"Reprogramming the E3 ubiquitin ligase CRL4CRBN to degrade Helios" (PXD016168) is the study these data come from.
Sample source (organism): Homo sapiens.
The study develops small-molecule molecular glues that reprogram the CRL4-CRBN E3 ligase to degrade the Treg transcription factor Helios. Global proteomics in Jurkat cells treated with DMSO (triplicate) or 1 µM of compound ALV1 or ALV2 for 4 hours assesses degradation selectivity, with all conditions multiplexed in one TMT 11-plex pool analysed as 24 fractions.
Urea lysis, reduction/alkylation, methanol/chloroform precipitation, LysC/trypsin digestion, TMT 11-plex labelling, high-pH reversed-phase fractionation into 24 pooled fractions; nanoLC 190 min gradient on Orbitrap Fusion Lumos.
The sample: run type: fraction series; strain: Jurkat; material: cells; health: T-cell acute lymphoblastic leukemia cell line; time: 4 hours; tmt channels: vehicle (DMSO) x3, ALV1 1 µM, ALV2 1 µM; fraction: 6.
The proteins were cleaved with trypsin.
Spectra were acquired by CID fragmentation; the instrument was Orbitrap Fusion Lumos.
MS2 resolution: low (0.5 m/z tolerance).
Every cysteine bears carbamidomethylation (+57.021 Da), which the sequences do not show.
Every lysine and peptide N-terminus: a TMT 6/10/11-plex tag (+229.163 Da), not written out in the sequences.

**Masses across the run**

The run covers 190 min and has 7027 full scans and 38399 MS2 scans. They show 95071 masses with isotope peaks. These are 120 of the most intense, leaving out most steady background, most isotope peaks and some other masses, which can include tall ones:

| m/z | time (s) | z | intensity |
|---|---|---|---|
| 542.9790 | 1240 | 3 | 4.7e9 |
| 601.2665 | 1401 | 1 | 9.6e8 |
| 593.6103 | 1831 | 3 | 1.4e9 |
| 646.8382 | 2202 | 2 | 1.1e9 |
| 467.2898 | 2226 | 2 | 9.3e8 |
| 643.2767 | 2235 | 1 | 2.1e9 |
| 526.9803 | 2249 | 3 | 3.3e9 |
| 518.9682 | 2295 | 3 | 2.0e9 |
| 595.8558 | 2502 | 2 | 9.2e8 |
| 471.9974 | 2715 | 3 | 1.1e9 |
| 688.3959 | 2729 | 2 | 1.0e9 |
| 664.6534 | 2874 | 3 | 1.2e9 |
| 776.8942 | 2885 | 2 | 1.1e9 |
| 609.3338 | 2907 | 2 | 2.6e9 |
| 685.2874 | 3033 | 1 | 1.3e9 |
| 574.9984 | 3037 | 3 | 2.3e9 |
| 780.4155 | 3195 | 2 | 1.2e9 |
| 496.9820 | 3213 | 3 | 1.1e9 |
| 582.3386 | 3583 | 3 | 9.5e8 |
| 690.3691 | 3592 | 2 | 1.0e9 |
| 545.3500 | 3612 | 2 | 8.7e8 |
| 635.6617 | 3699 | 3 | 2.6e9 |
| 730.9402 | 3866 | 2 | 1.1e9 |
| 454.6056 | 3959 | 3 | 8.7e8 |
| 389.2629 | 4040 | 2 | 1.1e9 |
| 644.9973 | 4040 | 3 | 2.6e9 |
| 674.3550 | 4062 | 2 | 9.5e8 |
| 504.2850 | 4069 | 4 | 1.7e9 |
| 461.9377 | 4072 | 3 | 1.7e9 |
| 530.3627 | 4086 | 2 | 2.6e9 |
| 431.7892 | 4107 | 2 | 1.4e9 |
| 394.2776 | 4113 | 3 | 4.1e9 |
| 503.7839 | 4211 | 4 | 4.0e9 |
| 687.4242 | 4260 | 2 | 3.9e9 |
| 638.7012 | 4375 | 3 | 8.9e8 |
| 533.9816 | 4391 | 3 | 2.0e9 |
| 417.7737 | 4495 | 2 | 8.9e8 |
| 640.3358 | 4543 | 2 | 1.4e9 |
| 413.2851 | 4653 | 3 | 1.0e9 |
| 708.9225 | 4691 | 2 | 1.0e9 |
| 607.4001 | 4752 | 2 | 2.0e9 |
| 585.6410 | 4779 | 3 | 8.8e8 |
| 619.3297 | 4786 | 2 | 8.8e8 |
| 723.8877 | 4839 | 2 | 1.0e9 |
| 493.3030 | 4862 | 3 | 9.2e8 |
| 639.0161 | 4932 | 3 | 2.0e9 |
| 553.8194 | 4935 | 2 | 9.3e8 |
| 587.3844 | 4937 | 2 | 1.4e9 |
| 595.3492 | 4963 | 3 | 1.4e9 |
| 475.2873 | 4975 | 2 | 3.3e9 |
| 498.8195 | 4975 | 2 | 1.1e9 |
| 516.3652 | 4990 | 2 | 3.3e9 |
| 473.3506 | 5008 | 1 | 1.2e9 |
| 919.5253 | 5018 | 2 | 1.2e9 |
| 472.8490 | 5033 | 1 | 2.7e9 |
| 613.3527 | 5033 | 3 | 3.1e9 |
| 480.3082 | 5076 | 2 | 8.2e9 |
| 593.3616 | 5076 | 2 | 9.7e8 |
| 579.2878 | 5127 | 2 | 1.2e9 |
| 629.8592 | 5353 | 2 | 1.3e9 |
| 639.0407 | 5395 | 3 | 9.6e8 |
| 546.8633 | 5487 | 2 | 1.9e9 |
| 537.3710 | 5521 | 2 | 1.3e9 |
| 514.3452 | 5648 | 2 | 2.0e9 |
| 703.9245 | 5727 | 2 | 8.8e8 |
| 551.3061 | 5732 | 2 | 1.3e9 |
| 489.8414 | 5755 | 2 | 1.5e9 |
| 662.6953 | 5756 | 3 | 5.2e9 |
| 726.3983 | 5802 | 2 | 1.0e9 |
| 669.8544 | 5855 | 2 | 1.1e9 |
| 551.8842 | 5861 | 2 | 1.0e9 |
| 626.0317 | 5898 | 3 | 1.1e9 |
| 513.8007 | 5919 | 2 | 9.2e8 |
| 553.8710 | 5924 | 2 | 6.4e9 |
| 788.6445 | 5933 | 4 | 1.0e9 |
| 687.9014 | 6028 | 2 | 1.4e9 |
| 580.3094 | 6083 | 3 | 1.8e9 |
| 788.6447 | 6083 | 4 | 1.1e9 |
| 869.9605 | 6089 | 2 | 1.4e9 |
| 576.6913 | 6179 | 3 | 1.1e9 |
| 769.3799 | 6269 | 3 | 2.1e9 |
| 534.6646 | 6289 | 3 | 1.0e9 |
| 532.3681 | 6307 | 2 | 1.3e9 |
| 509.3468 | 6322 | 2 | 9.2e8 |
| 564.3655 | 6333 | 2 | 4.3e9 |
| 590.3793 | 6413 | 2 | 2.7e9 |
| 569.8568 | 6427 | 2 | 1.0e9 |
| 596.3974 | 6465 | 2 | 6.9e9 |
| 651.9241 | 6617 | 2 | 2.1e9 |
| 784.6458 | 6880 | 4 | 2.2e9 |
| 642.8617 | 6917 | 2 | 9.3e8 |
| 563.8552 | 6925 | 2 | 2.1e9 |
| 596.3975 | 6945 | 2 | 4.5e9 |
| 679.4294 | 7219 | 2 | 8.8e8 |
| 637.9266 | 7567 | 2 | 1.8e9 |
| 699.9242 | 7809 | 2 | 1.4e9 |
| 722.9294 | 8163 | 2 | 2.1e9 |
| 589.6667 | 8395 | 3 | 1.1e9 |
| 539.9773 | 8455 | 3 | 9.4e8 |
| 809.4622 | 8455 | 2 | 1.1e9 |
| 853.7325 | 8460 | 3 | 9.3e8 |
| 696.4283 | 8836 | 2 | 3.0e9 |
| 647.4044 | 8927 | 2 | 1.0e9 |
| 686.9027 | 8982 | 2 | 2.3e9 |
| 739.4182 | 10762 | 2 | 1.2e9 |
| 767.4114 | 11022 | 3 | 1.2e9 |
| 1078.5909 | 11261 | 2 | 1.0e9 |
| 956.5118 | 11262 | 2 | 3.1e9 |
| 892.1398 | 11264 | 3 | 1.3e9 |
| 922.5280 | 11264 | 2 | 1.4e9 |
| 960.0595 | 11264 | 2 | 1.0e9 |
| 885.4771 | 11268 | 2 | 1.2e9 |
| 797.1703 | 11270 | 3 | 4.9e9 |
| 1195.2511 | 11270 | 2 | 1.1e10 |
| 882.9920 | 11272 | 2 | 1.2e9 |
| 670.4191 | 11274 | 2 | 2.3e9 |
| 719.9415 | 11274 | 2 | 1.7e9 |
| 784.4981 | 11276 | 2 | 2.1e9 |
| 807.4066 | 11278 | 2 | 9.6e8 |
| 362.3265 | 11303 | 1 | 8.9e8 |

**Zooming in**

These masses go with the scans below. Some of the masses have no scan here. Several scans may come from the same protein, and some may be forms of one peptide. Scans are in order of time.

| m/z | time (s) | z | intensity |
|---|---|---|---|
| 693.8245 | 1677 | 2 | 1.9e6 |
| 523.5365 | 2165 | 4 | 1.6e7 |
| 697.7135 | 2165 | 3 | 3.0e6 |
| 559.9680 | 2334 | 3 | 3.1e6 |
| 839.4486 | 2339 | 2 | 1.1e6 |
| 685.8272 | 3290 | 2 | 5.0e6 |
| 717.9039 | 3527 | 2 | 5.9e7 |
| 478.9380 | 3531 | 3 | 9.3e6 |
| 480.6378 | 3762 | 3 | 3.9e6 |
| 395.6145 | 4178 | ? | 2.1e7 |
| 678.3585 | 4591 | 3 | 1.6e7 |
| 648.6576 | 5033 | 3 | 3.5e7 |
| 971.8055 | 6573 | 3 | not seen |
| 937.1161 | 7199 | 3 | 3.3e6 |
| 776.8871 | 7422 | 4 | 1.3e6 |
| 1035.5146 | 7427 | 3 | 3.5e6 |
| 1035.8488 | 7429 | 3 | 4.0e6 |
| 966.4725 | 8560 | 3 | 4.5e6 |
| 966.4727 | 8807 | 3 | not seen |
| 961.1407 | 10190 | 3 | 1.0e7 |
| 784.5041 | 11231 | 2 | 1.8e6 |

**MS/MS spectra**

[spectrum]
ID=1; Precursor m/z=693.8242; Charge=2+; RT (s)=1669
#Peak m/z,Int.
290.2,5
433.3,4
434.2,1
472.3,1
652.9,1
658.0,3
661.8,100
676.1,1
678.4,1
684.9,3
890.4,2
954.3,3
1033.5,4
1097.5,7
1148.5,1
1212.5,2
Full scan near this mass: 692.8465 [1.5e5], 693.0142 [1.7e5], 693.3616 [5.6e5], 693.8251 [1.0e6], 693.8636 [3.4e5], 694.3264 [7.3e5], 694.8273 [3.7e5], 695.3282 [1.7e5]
Annotated peaks: 290.2: y2 +DR; 472.3: b2 +IE; 1097.5: b7; 1212.5: b8 +D; 954.3: a6; 684.9: parent-H2O++
Best candidate: IEAYM(ox)EDDR [90%]
Source protein: Inositol-tetrakisphosphate 1-kinase (ITPK1, Q13572)

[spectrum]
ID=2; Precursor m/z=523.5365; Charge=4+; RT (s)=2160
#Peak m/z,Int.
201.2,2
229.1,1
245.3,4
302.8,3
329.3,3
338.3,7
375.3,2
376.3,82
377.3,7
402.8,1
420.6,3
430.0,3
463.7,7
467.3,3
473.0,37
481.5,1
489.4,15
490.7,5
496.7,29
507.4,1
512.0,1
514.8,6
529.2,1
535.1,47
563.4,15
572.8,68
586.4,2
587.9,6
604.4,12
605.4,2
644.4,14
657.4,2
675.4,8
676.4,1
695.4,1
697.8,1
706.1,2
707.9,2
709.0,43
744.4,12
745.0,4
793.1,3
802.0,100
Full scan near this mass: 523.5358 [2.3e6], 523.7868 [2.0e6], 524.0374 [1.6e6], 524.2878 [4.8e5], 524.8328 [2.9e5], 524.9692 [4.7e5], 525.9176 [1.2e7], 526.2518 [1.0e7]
Annotated peaks: 376.3: y1 +K; 489.4: y2 +I; 245.3: y2++; 604.4: y3 +D; 302.8: y3++; 675.4: y4 +A; 338.3: y4++; 695.4: b4; 587.9: b8++; 644.4: b9++ +L; 709.0: b10++ +E; 473.0: b10+++; 744.4: b11++ +A; 496.7: b11+++; 802.0: b12++ +D; 535.1: b12+++; 572.8: b13+++ +I; 657.4: y4-H2O; 377.3: y1 M+1; 605.4: y3 M+1; 676.4: y4 M+1
Best candidate: EHQAHVENLEADIK [99%]
Source protein: Golgin subfamily A member 4 (GOLGA4, Q13439)

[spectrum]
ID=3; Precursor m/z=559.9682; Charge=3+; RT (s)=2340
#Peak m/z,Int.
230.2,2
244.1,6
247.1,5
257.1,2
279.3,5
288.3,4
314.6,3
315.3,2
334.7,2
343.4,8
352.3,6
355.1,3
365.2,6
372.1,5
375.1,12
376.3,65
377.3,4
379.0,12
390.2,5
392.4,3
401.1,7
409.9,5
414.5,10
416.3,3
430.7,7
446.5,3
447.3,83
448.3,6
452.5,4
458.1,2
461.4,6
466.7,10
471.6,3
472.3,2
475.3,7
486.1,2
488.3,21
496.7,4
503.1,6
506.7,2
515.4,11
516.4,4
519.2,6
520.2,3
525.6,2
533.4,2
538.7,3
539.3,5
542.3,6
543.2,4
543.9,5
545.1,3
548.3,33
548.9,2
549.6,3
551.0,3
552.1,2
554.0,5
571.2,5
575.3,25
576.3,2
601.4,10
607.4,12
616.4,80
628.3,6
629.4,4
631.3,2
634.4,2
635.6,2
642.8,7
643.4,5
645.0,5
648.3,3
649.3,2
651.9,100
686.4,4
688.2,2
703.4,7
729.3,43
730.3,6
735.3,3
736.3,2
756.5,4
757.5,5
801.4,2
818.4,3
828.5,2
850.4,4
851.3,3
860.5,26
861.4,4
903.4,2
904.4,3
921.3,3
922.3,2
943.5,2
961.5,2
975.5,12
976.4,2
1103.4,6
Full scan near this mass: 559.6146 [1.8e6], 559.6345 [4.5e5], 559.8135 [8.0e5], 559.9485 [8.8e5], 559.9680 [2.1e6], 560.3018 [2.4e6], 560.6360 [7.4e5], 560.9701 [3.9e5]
Annotated peaks: 376.3: y1 +K; 447.3: y2 +A; 575.3: y3 +Q; 703.4: y4 +Q; 818.4: y5 +D; 475.3: y6++ +M; 539.3: y7++ +Q; 488.3: b2 +EE; 601.4: b3 +L; 729.3: b4 +Q; 860.5: b5 +M; 975.5: b6 +D; 1103.4: b7 +Q; 616.4: b8++ +Q; 651.9: b9++ +A; 607.4: b8-H2O++; 466.7: y6-NH3++ or y6-H2O++; 377.3: y1 M+1; 448.3: y2 M+1; 576.3: y3 M+1; 730.3: b4 M+1; 861.4: b5 M+1; 976.4: b6 M+1
Best candidate: EELQMDQQAK [99%]
Source protein: Golgin subfamily A member 4 (GOLGA4, Q13439)

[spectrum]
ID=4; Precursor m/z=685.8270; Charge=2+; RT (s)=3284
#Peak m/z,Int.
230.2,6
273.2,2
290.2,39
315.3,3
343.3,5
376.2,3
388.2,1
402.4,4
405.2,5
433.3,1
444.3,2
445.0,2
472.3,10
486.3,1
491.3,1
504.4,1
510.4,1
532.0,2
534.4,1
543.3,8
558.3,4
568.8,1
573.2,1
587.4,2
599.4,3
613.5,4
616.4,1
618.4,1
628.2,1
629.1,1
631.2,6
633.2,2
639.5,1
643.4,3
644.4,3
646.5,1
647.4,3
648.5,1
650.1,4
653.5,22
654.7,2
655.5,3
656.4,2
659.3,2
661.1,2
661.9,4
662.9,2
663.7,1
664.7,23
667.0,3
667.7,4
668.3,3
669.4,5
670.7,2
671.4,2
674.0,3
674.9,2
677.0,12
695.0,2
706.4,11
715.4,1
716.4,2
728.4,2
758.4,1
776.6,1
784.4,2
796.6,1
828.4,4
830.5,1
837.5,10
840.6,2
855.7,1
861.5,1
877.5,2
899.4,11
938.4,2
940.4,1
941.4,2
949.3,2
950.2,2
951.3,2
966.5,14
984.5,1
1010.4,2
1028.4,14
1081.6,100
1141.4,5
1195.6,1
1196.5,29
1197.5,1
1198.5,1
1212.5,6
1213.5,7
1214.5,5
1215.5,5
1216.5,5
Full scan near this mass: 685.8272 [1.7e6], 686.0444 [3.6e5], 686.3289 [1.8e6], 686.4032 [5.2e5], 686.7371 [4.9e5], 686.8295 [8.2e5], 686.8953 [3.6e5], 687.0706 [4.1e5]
Relative to scan 1, this peptide measures about 15.99 Da lighter. The peaks in common include that scan's b2 and y2. Shifted by that mass: scan 1's b7 to 1081.6, b8 to 1196.5.
Annotated peaks: 290.2: y2 +DR; 405.2: y3 +D; 828.4: y6 +YME; 899.4: y7 +A; 1028.4: y8 +E; 343.3: b1 +I; 472.3: b2 +E; 543.3: b3 +A; 706.4: b4 +Y; 837.5: b5 +M; 966.5: b6 +E; 1081.6: b7 +D; 1196.5: b8 +D; 273.2: y2-NH3; 315.3: a1; 677.0: parent-H2O++; 1197.5: b8 M+1
Best candidate: IEAYMEDDR [99%]
Source protein: Inositol-tetrakisphosphate 1-kinase (ITPK1, Q13572)

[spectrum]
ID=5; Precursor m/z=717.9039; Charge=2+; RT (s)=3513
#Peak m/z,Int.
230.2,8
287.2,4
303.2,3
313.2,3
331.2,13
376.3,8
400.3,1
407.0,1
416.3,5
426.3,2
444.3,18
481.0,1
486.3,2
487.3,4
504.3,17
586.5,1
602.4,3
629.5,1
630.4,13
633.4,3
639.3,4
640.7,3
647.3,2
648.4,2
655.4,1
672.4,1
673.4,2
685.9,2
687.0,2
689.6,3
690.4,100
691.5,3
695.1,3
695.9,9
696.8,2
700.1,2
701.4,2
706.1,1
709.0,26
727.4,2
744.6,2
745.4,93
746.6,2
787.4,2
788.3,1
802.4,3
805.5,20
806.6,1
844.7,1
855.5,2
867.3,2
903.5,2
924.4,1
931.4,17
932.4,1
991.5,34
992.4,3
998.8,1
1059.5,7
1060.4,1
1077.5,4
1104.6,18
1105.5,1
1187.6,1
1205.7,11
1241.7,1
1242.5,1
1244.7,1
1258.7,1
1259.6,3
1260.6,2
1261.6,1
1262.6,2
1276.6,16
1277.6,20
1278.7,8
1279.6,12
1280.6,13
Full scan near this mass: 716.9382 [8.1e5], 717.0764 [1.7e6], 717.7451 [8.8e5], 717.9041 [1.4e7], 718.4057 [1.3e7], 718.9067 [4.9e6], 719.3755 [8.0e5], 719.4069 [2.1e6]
Annotated peaks: 376.3: y1 +K; 504.3: y2 +Q; 633.4: y3 +E; 690.4: y4 +G; 805.5: y5 +D; 991.5: y6 +W; 1104.6: y7 +I; 331.2: b1 +T; 444.3: b2 +I; 630.4: b3 +W; 745.4: b4 +D; 802.4: b5 +G; 931.4: b6 +E; 1059.5: b7 +Q; 673.4: y4-NH3; 426.3: b2-H2O; 303.2: a1; 416.3: a2; 602.4: a3; 903.5: a6; 709.0: parent-H2O++; 691.5: y4 M+1; 746.6: b4 M+1; 806.6: y5 M+1; 932.4: b6 M+1; 992.4: y6 M+1; 1060.4: b7 M+1; 1105.5: y7 M+1
Best candidate: TIWDGEQK [99%]
Source protein: Homeobox protein SIX6 (SIX6, O95475) (or a close relative)

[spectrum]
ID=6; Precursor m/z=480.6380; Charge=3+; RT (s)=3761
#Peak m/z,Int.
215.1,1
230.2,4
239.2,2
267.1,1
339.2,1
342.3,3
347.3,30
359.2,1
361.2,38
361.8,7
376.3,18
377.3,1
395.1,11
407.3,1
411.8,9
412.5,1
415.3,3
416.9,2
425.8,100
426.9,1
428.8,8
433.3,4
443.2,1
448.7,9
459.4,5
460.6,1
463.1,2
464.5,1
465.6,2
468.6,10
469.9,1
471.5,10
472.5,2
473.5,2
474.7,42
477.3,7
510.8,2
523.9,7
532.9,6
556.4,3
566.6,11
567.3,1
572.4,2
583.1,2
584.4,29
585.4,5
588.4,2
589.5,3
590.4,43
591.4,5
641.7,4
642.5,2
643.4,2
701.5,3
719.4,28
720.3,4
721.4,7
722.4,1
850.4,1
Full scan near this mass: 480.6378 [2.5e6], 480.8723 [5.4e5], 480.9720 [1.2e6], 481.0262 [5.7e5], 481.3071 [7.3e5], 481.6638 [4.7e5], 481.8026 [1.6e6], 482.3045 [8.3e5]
Annotated peaks: 376.3: y1 +K; 477.3: y2 +T; 590.4: y3 +L; 719.4: y4 +E; 428.8: y5++ +H; 471.5: b2 +LQ; 584.4: b3 +L; 721.4: b4 +H; 361.2: b4++; 425.8: b5++ +E; 532.9: b7++ +LT; 459.4: y2-H2O; 572.4: y3-H2O; 701.5: y4-H2O; 556.4: a3; 474.7: parent-H2O+++; 377.3: y1 M+1; 472.5: b2 M+1; 585.4: b3 M+1; 591.4: y3 M+1; 720.3: y4 M+1; 722.4: b4 M+1
Best candidate: LQLHELTK [99%]
Source protein: Lysine-specific demethylase 6A (KDM6A, O15550) (or a close relative)

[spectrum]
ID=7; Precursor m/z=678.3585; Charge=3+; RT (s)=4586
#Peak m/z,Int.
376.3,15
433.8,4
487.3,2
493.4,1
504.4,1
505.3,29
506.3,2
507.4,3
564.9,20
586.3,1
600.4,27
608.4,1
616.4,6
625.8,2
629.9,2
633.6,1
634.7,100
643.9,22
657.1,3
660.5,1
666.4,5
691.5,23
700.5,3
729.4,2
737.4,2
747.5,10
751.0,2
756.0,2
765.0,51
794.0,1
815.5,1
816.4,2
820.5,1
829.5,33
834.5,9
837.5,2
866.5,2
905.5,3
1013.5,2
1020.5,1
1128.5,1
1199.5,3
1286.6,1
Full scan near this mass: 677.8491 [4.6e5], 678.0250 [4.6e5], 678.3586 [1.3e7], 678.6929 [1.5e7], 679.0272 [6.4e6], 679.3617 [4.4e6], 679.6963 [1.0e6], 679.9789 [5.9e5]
Annotated peaks: 376.3: y1 +K; 505.3: y2 +E; 747.5: y4 +LE; 834.5: y5 +S; 905.5: y6 +A; 1020.5: y7 +D; 608.4: b3 +HLQ; 866.5: b5 +EE; 433.8: b5++; 1013.5: b6 +F; 507.4: b6++; 1128.5: b7 +D; 564.9: b7++; 1199.5: b8 +A; 600.4: b8++; 643.9: b9++ +S; 700.5: b10++ +L; 765.0: b11++ +E; 829.5: b12++ +E; 616.4: y3-H2O; 816.4: y5-H2O; 634.7: b9-H2O++; 691.5: b10-H2O++; 506.3: y2 M+1
Best candidate: HLQEEFDASLEEK [99%]
Source protein: Golgin subfamily A member 4 (GOLGA4, Q13439)

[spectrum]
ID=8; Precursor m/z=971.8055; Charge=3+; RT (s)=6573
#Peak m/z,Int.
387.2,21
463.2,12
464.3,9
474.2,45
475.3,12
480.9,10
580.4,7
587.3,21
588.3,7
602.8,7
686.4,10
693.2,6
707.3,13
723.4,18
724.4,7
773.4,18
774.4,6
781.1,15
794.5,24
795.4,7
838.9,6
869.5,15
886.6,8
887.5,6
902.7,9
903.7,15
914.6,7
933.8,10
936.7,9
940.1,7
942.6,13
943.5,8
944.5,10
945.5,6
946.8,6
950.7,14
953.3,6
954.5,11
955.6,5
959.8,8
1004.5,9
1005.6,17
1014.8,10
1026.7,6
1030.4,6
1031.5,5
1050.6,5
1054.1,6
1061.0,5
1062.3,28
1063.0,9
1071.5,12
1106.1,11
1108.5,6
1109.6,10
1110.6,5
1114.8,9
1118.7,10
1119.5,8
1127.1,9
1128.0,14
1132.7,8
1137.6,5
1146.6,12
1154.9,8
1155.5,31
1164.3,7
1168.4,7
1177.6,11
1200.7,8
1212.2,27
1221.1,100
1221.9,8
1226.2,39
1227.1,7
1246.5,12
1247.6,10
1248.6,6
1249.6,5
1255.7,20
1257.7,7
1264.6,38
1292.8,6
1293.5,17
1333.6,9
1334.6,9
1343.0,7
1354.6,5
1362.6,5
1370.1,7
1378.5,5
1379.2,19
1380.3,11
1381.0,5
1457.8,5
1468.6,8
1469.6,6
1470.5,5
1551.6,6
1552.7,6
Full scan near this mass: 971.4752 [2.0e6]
Annotated peaks: 387.2: y3 +PDR; 474.2: y4 +S; 587.3: y5 +L; 686.4: y6 +V; 773.4: y7 +S; 886.6: y8 +L; 1177.6: y11 +M(ox)GS; 1362.6: y13 +NA; 707.3: b4; 794.5: b5 +S; 1004.5: b7 +PL; 1246.5: b9 +NQ; 1333.6: b10 +S; 1551.6: b12 +SM; 942.6: b15++ +NAM(ox); 1014.8: b17++ +GS; 1071.5: b18++ +L; 1114.8: b19++ +S; 1221.1: b21++ +VL; 1264.6: b22++ +S; 1370.1: b24++ +PD; 1005.6: b17-H2O++; 1155.5: b20-H2O++; 475.3: y4 M+1; 588.3: y5 M+1; 774.4: y7 M+1; 795.4: b5 M+1; 1247.6: b9 M+1; 1334.6: b10 M+1; 1552.7: b12 M+1
Best candidate: M(ox)TTQSPLNQSSMNAM(ox)GSLSVLSPDR [98%]
Source protein: Stalled ribosome sensor GCN1 (GCN1, Q92616)

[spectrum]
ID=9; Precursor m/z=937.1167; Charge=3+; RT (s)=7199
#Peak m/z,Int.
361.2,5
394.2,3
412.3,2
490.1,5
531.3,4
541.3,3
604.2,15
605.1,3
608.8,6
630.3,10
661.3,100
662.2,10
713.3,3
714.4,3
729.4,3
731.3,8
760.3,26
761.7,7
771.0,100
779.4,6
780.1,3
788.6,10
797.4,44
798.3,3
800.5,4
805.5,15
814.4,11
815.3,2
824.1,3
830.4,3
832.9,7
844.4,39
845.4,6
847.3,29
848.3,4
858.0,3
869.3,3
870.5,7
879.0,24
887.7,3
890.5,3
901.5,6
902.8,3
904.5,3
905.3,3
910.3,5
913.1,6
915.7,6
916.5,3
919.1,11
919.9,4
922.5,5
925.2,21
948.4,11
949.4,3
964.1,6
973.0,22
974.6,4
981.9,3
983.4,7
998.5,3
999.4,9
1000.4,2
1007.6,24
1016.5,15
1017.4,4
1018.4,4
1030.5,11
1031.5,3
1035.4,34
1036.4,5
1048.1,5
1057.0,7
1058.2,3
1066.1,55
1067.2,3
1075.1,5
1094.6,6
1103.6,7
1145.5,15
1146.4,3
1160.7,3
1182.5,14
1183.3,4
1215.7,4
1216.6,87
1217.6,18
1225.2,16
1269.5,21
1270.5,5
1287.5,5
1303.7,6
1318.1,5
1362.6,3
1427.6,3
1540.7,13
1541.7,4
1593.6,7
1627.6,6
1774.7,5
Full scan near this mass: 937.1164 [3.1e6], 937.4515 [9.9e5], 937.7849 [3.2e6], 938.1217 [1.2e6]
Annotated peaks: 361.2: y3 +DAR; 490.1: y4 +E; 604.2: y5 +N; 661.3: y6 +G; 760.3: y7 +V; 847.3: y8 +S; 948.4: y9 +T; 1035.4: y10 +S; 1182.5: y11 +F; 1269.5: y12 +S; 1593.6: y15 +PNL; 797.4: y15++; 832.9: y16++ +A; 890.5: y17++ +D; 983.4: y19++ +GE; 531.3: b3 +EGD; 630.3: b4 +V; 731.3: b5 +T; 844.4: b6 +I; 901.5: b7 +G; 1030.5: b8 +E; 1145.5: b9 +D; 1216.6: b10 +A; 1427.6: b12 +PN; 1540.7: b13 +L; 771.0: b13++; 814.4: b14++ +S; 981.9: b17++ +FST; 1075.1: b19++ +SV; 1103.6: b20++ +G; 1160.7: b21++ +N; 1225.2: b22++ +E; 1318.1: b24++ +DA; 788.6: y15-H2O++; 713.3: b5-H2O; 805.5: b14-H2O++; 879.0: b15-H2O++; 973.0: b17-H2O++; 1016.5: b18-H2O++; 1066.1: b19-H2O++; 605.1: y5 M+1; 662.2: y6 M+1; 845.4: b6 M+1; 848.3: y8 M+1; 949.4: y9 M+1; 1031.5: b8 M+1; 1036.4: y10 M+1; 1146.4: b9 M+1; 1183.3: y11 M+1; 1217.6: b10 M+1; 1270.5: y12 M+1; 1541.7: b13 M+1
Best candidate: EGDVTIGEDAPNLSFSTSVGNEDAR [99%]
Source protein: Serologically defined colon cancer antigen 8 (SDCCAG8, Q86SQ7)

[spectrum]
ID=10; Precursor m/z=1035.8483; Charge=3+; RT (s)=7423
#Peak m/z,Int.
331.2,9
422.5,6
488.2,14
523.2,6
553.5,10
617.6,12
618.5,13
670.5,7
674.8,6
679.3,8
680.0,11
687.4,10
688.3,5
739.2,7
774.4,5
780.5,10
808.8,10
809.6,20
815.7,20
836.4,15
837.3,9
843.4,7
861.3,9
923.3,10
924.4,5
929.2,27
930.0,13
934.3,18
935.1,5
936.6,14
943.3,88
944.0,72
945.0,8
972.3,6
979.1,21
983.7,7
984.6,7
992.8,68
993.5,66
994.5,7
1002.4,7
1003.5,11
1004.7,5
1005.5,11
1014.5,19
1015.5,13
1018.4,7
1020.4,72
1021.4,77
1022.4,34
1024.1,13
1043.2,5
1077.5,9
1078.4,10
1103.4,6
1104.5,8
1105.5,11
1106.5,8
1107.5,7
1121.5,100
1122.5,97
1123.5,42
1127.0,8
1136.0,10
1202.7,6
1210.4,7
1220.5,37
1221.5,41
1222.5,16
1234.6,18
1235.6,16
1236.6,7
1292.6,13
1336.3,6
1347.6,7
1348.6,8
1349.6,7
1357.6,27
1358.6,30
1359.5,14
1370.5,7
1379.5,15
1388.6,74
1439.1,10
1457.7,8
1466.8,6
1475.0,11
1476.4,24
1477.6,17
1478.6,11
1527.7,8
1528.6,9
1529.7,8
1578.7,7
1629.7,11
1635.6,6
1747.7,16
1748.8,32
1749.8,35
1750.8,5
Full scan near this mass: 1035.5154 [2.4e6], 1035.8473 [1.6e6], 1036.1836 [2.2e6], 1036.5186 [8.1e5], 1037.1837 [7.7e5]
Annotated peaks: 523.2: y5; 739.2: y7 +SE; 836.4: y8 +P; 923.3: y9 +S; 1020.4: y10 +P; 1121.5: y11 +T; 1220.5: y12 +V; 1357.6: y13 +H; 679.3: y13++; 1527.7: y15 +GL; 331.2: b1 +T; 687.4: b5; 774.4: b6 +S; 861.3: b7 +S; 1105.5: b9 +ML; 1234.6: b10 +E; 1347.6: b11 +L; 1747.7: b15; 943.3: b16++ +H; 992.8: b17++ +V; 1043.2: b18++ +T; 1002.4: y10-H2O; 1003.5: y10-NH3; 1103.4: y11-H2O; 1104.5: y11-NH3; 843.4: b7-H2O; 808.8: b14-H2O++; 983.7: b17-H2O++; 1077.5: a9; 688.3: b5 M+1; 837.3: y8 M+1; 924.4: y9 M+1; 1106.5: b9 M+1; 1235.6: b10 M+1; 1348.6: b11 M+1; 1528.6: y15 M+1
Best candidate: TPTSASSMLELETGLHVTPSPSESSSSR selected as M+1 [99%]
Source protein: Phosphatidylinositide phosphatase SAC2 (INPP5F, Q9Y2H2)

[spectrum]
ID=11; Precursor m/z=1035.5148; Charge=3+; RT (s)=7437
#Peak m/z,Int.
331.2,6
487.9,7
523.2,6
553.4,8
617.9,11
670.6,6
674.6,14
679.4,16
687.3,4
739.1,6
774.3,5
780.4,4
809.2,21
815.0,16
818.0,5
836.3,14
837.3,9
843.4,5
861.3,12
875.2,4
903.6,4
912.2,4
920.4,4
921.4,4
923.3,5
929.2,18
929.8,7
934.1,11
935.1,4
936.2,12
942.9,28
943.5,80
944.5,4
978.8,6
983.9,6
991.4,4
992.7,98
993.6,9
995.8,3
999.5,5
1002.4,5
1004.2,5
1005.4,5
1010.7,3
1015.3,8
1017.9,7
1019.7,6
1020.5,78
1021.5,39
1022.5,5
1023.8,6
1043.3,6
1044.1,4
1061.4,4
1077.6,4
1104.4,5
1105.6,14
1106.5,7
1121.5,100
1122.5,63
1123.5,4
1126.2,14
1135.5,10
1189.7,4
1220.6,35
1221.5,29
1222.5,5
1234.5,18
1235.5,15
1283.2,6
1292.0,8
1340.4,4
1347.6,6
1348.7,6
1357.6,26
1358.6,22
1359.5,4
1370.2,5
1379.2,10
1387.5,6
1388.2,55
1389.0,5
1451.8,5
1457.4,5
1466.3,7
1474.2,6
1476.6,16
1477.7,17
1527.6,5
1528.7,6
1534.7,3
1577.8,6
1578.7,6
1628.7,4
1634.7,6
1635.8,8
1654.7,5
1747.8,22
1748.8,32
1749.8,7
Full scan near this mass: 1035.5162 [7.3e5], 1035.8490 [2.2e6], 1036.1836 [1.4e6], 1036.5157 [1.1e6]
Annotated peaks: 523.2: y5; 836.3: y8 +PSE; 923.3: y9 +S; 1020.5: y10 +P; 1121.5: y11 +T; 1220.6: y12 +V; 1357.6: y13 +H; 679.4: y13++; 1527.6: y15 +GL; 1628.7: y16 +T; 815.0: y16++; 936.2: y18++ +LE; 331.2: b1 +T; 687.3: b5; 774.3: b6 +S; 861.3: b7 +S; 1105.6: b9 +ML; 553.4: b9++; 1234.5: b10 +E; 617.9: b10++; 1347.6: b11 +L; 1476.6: b12 +E; 1577.8: b13 +T; 1634.7: b14 +G; 818.0: b14++; 1747.8: b15 +L; 942.9: b16++ +H; 992.7: b17++ +V; 1135.5: b20++ +TPS; 1002.4: y10-H2O; 1104.4: y11-NH3; 843.4: b7-H2O; 934.1: b16-H2O++; 1126.2: b20-H2O++; 1379.2: b25++ or y27-NH3++; 837.3: y8 M+1; 1021.5: y10 M+1; 1106.5: b9 M+1; 1221.5: y12 M+1; 1235.5: b10 M+1; 1348.7: b11 M+1; 1358.6: y13 M+1; 1477.7: b12 M+1; 1528.7: y15 M+1; 1578.7: b13 M+1
Best candidate: TPTSASSMLELETGLHVTPSPSESSSSR [99%]
Source protein: Phosphatidylinositide phosphatase SAC2 (INPP5F, Q9Y2H2)

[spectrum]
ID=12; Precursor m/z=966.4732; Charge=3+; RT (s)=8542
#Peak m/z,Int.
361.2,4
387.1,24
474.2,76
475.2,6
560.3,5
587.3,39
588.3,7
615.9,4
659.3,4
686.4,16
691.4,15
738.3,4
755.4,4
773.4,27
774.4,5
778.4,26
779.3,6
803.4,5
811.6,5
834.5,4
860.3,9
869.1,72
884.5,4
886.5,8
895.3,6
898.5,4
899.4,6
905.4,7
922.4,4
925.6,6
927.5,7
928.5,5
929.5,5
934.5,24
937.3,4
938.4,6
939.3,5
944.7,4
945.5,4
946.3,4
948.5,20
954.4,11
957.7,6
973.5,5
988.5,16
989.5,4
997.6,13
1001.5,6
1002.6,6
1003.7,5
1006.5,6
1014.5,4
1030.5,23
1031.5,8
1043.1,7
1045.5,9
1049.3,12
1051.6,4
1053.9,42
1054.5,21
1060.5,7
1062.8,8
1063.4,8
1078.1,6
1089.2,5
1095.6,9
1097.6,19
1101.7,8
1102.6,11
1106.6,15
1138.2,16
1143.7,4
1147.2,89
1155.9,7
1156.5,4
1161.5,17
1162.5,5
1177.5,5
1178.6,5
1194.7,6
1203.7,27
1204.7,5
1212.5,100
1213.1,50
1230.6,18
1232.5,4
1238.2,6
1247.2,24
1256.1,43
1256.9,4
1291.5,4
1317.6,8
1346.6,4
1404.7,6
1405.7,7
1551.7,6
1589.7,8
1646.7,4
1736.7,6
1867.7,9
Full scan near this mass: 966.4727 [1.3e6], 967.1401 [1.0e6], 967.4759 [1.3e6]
Relative to scan 8, this peptide measures about 16.00 Da lighter. Shared peaks include that scan's b12, y3, y4, y5, y6, y7 and y8. Moved by the same mass: that scan's b4 to 691.4, b5 to 778.4, b7 to 988.5, b9 to 1230.6, b10 to 1317.6.
Annotated peaks: 387.1: y3 +PDR; 474.2: y4 +S; 587.3: y5 +L; 686.4: y6 +V; 773.4: y7 +S; 886.5: y8 +L; 973.5: y9 +S; 1030.5: y10 +G; 1161.5: y11 +M; 1232.5: y12 +A; 1346.6: y13 +N; 834.5: y16++ +SSM(ox); 898.5: y17++ +Q; 1060.5: y20++ +PLN; 361.2: b1 +M; 691.4: b4 +TTQ; 778.4: b5 +S; 988.5: b7 +PL; 1102.6: b8 +N; 1230.6: b9 +Q; 1317.6: b10 +S; 1404.7: b11 +S; 1551.7: b12 +M(ox); 869.1: b14++ +NA; 1867.7: b15 +M; 934.5: b15++; 1006.5: b17++ +GS; 1063.4: b18++ +L; 1106.6: b19++ +S; 1212.5: b21++ +VL; 1256.1: b22++ +S; 755.4: y7-H2O; 997.6: b17-H2O++; 1053.9: b18-H2O++; 1097.6: b19-H2O++; 1147.2: b20-H2O++; 1203.7: b21-H2O++; 1247.2: b22-H2O++; 954.4: b16-H2O++ or b16-NH3++; 475.2: y4 M+1; 588.3: y5 M+1; 774.4: y7 M+1; 779.3: b5 M+1; 989.5: b7 M+1; 1031.5: y10 M+1; 1162.5: y11 M+1
Best candidate: MTTQSPLNQSSM(ox)NAMGSLSVLSPDR [99%]
Source protein: Stalled ribosome sensor GCN1 (GCN1, Q92616)

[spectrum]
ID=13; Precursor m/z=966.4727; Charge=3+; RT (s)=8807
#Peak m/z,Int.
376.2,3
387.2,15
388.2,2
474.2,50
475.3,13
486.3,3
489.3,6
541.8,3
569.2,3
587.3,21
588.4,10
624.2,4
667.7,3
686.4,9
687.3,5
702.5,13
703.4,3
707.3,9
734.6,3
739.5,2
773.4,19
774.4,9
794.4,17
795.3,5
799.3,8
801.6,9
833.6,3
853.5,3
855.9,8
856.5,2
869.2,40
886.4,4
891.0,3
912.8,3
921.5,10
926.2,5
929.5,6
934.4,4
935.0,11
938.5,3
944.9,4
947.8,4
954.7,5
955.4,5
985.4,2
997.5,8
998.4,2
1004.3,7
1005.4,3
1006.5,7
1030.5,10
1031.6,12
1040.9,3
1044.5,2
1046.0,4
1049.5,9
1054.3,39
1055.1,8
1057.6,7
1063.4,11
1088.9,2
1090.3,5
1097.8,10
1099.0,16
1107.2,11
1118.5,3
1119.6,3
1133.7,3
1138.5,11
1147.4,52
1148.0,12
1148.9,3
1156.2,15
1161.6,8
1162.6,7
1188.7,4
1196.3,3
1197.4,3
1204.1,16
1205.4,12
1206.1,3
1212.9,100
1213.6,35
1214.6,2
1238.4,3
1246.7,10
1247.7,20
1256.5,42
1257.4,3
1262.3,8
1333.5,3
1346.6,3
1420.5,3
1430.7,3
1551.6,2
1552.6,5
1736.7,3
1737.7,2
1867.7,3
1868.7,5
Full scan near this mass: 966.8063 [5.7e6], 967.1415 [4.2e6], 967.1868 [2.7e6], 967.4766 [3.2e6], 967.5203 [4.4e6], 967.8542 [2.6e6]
The same precursor as scan 12, but 4 min later. A modification may sit on another residue here, which would move the fragments between the two sites. Recurring here: that scan's y4, y5, y6, y7, y8, y10, y11 and y13.
Annotated peaks: 387.2: y3 +PDR; 474.2: y4 +S; 587.3: y5 +L; 686.4: y6 +V; 773.4: y7 +S; 886.4: y8 +L; 1030.5: y10 +GS; 1161.6: y11 +M; 1346.6: y13 +NA; 739.5: y14++ +M; 707.3: b4; 794.4: b5 +S; 1118.5: b8 +PLN; 1246.7: b9 +Q; 1551.6: b12 +SSM; 869.2: b14++ +NA; 934.4: b15++ +M; 1006.5: b17++ +GS; 1063.4: b18++ +L; 1156.2: b20++ +SV; 1212.9: b21++ +L; 1256.5: b22++ +S; 955.4: y9-H2O; 997.5: b17-H2O++; 1054.3: b18-H2O++; 1097.8: b19-H2O++; 1147.4: b20-H2O++; 388.2: y3 M+1; 475.3: y4 M+1; 588.4: y5 M+1; 687.3: y6 M+1; 774.4: y7 M+1; 795.3: b5 M+1; 1162.6: y11 M+1
Best candidate: M(ox)TTQSPLNQSSMNAMGSLSVLSPDR [99%]
Source protein: Stalled ribosome sensor GCN1 (GCN1, Q92616)

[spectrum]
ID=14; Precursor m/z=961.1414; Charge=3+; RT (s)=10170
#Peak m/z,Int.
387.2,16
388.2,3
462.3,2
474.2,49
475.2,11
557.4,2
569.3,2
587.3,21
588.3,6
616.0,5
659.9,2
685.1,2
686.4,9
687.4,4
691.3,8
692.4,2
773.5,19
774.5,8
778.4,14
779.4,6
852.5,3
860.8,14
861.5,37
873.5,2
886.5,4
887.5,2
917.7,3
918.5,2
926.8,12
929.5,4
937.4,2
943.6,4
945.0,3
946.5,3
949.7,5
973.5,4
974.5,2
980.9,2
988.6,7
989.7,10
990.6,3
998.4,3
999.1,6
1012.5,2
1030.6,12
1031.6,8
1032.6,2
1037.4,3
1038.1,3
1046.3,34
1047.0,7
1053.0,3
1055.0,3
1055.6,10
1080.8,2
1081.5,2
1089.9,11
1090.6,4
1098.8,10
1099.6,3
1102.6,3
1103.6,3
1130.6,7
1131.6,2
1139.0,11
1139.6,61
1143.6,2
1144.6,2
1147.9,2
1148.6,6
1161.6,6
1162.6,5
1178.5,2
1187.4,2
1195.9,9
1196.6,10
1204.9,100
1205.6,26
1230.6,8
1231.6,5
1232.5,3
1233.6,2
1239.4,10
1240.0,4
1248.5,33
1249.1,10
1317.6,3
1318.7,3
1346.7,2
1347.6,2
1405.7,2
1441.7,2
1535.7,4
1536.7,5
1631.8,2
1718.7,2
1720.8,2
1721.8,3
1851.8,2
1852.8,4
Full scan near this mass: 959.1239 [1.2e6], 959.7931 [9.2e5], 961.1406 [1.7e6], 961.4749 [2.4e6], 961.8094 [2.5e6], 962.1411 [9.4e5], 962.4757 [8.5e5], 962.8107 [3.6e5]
Compared with scan 13, the neutral mass is about 15.99 Da lighter. Shared peaks include scan 13's y4, y5, y6, y7, y8, y10, y11 and y13. Shifted by that mass: that scan's b4 to 691.3, b5 to 778.4, b8 to 1102.6, b9 to 1230.6, b12 to 1535.7.
Annotated peaks: 387.2: y3 +PDR; 474.2: y4 +S; 587.3: y5 +L; 686.4: y6 +V; 773.5: y7 +S; 886.5: y8 +L; 973.5: y9 +S; 1030.6: y10 +G; 1161.6: y11 +M; 1346.7: y13 +NA; 462.3: b2 +MT; 691.3: b4 +TQ; 778.4: b5 +S; 988.6: b7 +PL; 1102.6: b8 +N; 1230.6: b9 +Q; 1317.6: b10 +S; 1535.7: b12 +SM; 1720.8: b14 +NA; 860.8: b14++; 1851.8: b15 +M; 926.8: b15++; 1055.0: b18++ +GSL; 1098.8: b19++ +S; 1204.9: b21++ +VL; 1248.5: b22++ +S; 569.3: y5-H2O; 1012.5: y10-H2O; 1631.8: b13-H2O; 989.7: b17-H2O++; 1046.3: b18-H2O++; 1139.0: b20-H2O++; 1239.4: b22-H2O++; 388.2: y3 M+1; 475.2: y4 M+1; 588.3: y5 M+1; 687.4: y6 M+1; 692.4: b4 M+1; 774.5: y7 M+1; 779.4: b5 M+1; 887.5: y8 M+1; 974.5: y9 M+1; 1031.6: y10 M+1; 1162.6: y11 M+1; 1231.6: b9 M+1; 1318.7: b10 M+1; 1347.6: y13 M+1
Best candidate: MTTQSPLNQSSMNAMGSLSVLSPDR [99%]
Source protein: Stalled ribosome sensor GCN1 (GCN1, Q92616)

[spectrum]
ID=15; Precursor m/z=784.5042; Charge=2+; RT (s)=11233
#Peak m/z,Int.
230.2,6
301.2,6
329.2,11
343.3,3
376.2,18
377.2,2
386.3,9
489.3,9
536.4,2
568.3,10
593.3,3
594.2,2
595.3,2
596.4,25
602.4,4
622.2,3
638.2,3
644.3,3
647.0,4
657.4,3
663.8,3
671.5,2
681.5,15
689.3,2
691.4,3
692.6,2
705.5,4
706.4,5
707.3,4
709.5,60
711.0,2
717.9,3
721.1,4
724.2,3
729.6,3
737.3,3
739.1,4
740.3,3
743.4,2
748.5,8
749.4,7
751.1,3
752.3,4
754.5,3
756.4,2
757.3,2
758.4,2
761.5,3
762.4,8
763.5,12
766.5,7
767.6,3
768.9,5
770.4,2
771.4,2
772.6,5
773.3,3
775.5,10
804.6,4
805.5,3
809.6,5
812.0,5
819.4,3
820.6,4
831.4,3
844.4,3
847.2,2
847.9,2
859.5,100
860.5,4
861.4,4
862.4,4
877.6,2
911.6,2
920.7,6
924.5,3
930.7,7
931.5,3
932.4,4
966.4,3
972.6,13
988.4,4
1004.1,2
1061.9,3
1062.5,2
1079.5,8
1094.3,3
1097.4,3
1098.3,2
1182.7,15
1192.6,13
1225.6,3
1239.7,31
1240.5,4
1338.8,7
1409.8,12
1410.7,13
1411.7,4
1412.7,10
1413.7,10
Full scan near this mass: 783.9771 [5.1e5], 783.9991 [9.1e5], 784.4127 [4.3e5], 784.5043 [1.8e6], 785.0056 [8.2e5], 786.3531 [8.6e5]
Annotated peaks: 376.2: y1 +K; 489.3: y2 +L; 602.4: y3 +I; 762.4: y4 +C; 859.5: y5 +P; 972.6: y6 +I; 1182.7: y8 +PI; 1239.7: y9 +G; 329.2: b1 +V; 386.3: b2 +G; 596.4: b4 +PI; 709.5: b5 +I; 966.4: b7 +PC; 1079.5: b8 +I; 1192.6: b9 +L; 691.4: b5-H2O; 301.2: a1; 568.3: a4; 681.5: a5; 775.5: parent-H2O++; 377.2: y1 M+1; 860.5: y5 M+1; 1240.5: y9 M+1
Best candidate: VGPIIPCILK [99%]
Source protein: Stalled ribosome sensor GCN1 (GCN1, Q92616)

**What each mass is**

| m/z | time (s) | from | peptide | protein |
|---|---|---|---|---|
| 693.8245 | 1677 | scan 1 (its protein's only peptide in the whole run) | IEAYM(ox)EDDR | ITPK1 (rests on one peptide) |
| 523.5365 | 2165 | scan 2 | EHQAHVENLEADIK | GOLGA4 |
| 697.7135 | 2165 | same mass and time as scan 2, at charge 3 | EHQAHVENLEADIK | GOLGA4 |
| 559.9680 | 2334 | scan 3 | EELQMDQQAK | GOLGA4 |
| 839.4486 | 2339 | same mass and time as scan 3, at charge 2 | EELQMDQQAK | GOLGA4 |
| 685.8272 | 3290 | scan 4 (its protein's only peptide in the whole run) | IEAYMEDDR | ITPK1 (rests on one peptide) |
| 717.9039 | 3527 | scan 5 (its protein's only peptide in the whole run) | TIWDGEQK | SIX6 (or a close relative) (rests on one peptide) |
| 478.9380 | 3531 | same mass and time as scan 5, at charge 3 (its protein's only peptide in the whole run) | TIWDGEQK | SIX6 (or a close relative) (rests on one peptide) |
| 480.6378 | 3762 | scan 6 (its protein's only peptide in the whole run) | LQLHELTK | KDM6A (or a close relative) (rests on one peptide) |
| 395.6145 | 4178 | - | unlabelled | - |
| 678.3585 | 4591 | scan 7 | HLQEEFDASLEEK | GOLGA4 |
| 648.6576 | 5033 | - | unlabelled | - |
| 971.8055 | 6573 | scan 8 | M(ox)TTQSPLNQSSMNAM(ox)GSLSVLSPDR | GCN1 |
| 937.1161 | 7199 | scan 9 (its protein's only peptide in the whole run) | EGDVTIGEDAPNLSFSTSVGNEDAR | SDCCAG8 (rests on one peptide) |
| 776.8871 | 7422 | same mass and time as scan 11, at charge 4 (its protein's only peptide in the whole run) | TPTSASSMLELETGLHVTPSPSESSSSR | INPP5F (rests on one peptide) |
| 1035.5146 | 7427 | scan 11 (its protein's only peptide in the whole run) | TPTSASSMLELETGLHVTPSPSESSSSR | INPP5F (rests on one peptide) |
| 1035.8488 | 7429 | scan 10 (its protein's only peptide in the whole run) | TPTSASSMLELETGLHVTPSPSESSSSR selected as M+1 | INPP5F (rests on one peptide) |
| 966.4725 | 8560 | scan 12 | MTTQSPLNQSSM(ox)NAMGSLSVLSPDR | GCN1 |
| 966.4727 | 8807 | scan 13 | M(ox)TTQSPLNQSSMNAMGSLSVLSPDR | GCN1 |
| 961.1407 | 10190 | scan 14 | MTTQSPLNQSSMNAMGSLSVLSPDR | GCN1 |
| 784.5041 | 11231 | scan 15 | VGPIIPCILK | GCN1 |

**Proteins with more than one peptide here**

- Scans 2, 3 and 7: 3 peptides of Golgin subfamily A member 4 (GOLGA4, Q13439). These scans cover residues 194-203, 205-217 and 774-787 of its 2230 residues.
- Scans 8, 12, 13, 14 and 15: 2 peptides of Stalled ribosome sensor GCN1 (GCN1, Q92616). These scans cover residues 713-737 and 1775-1784 of its 2671 residues.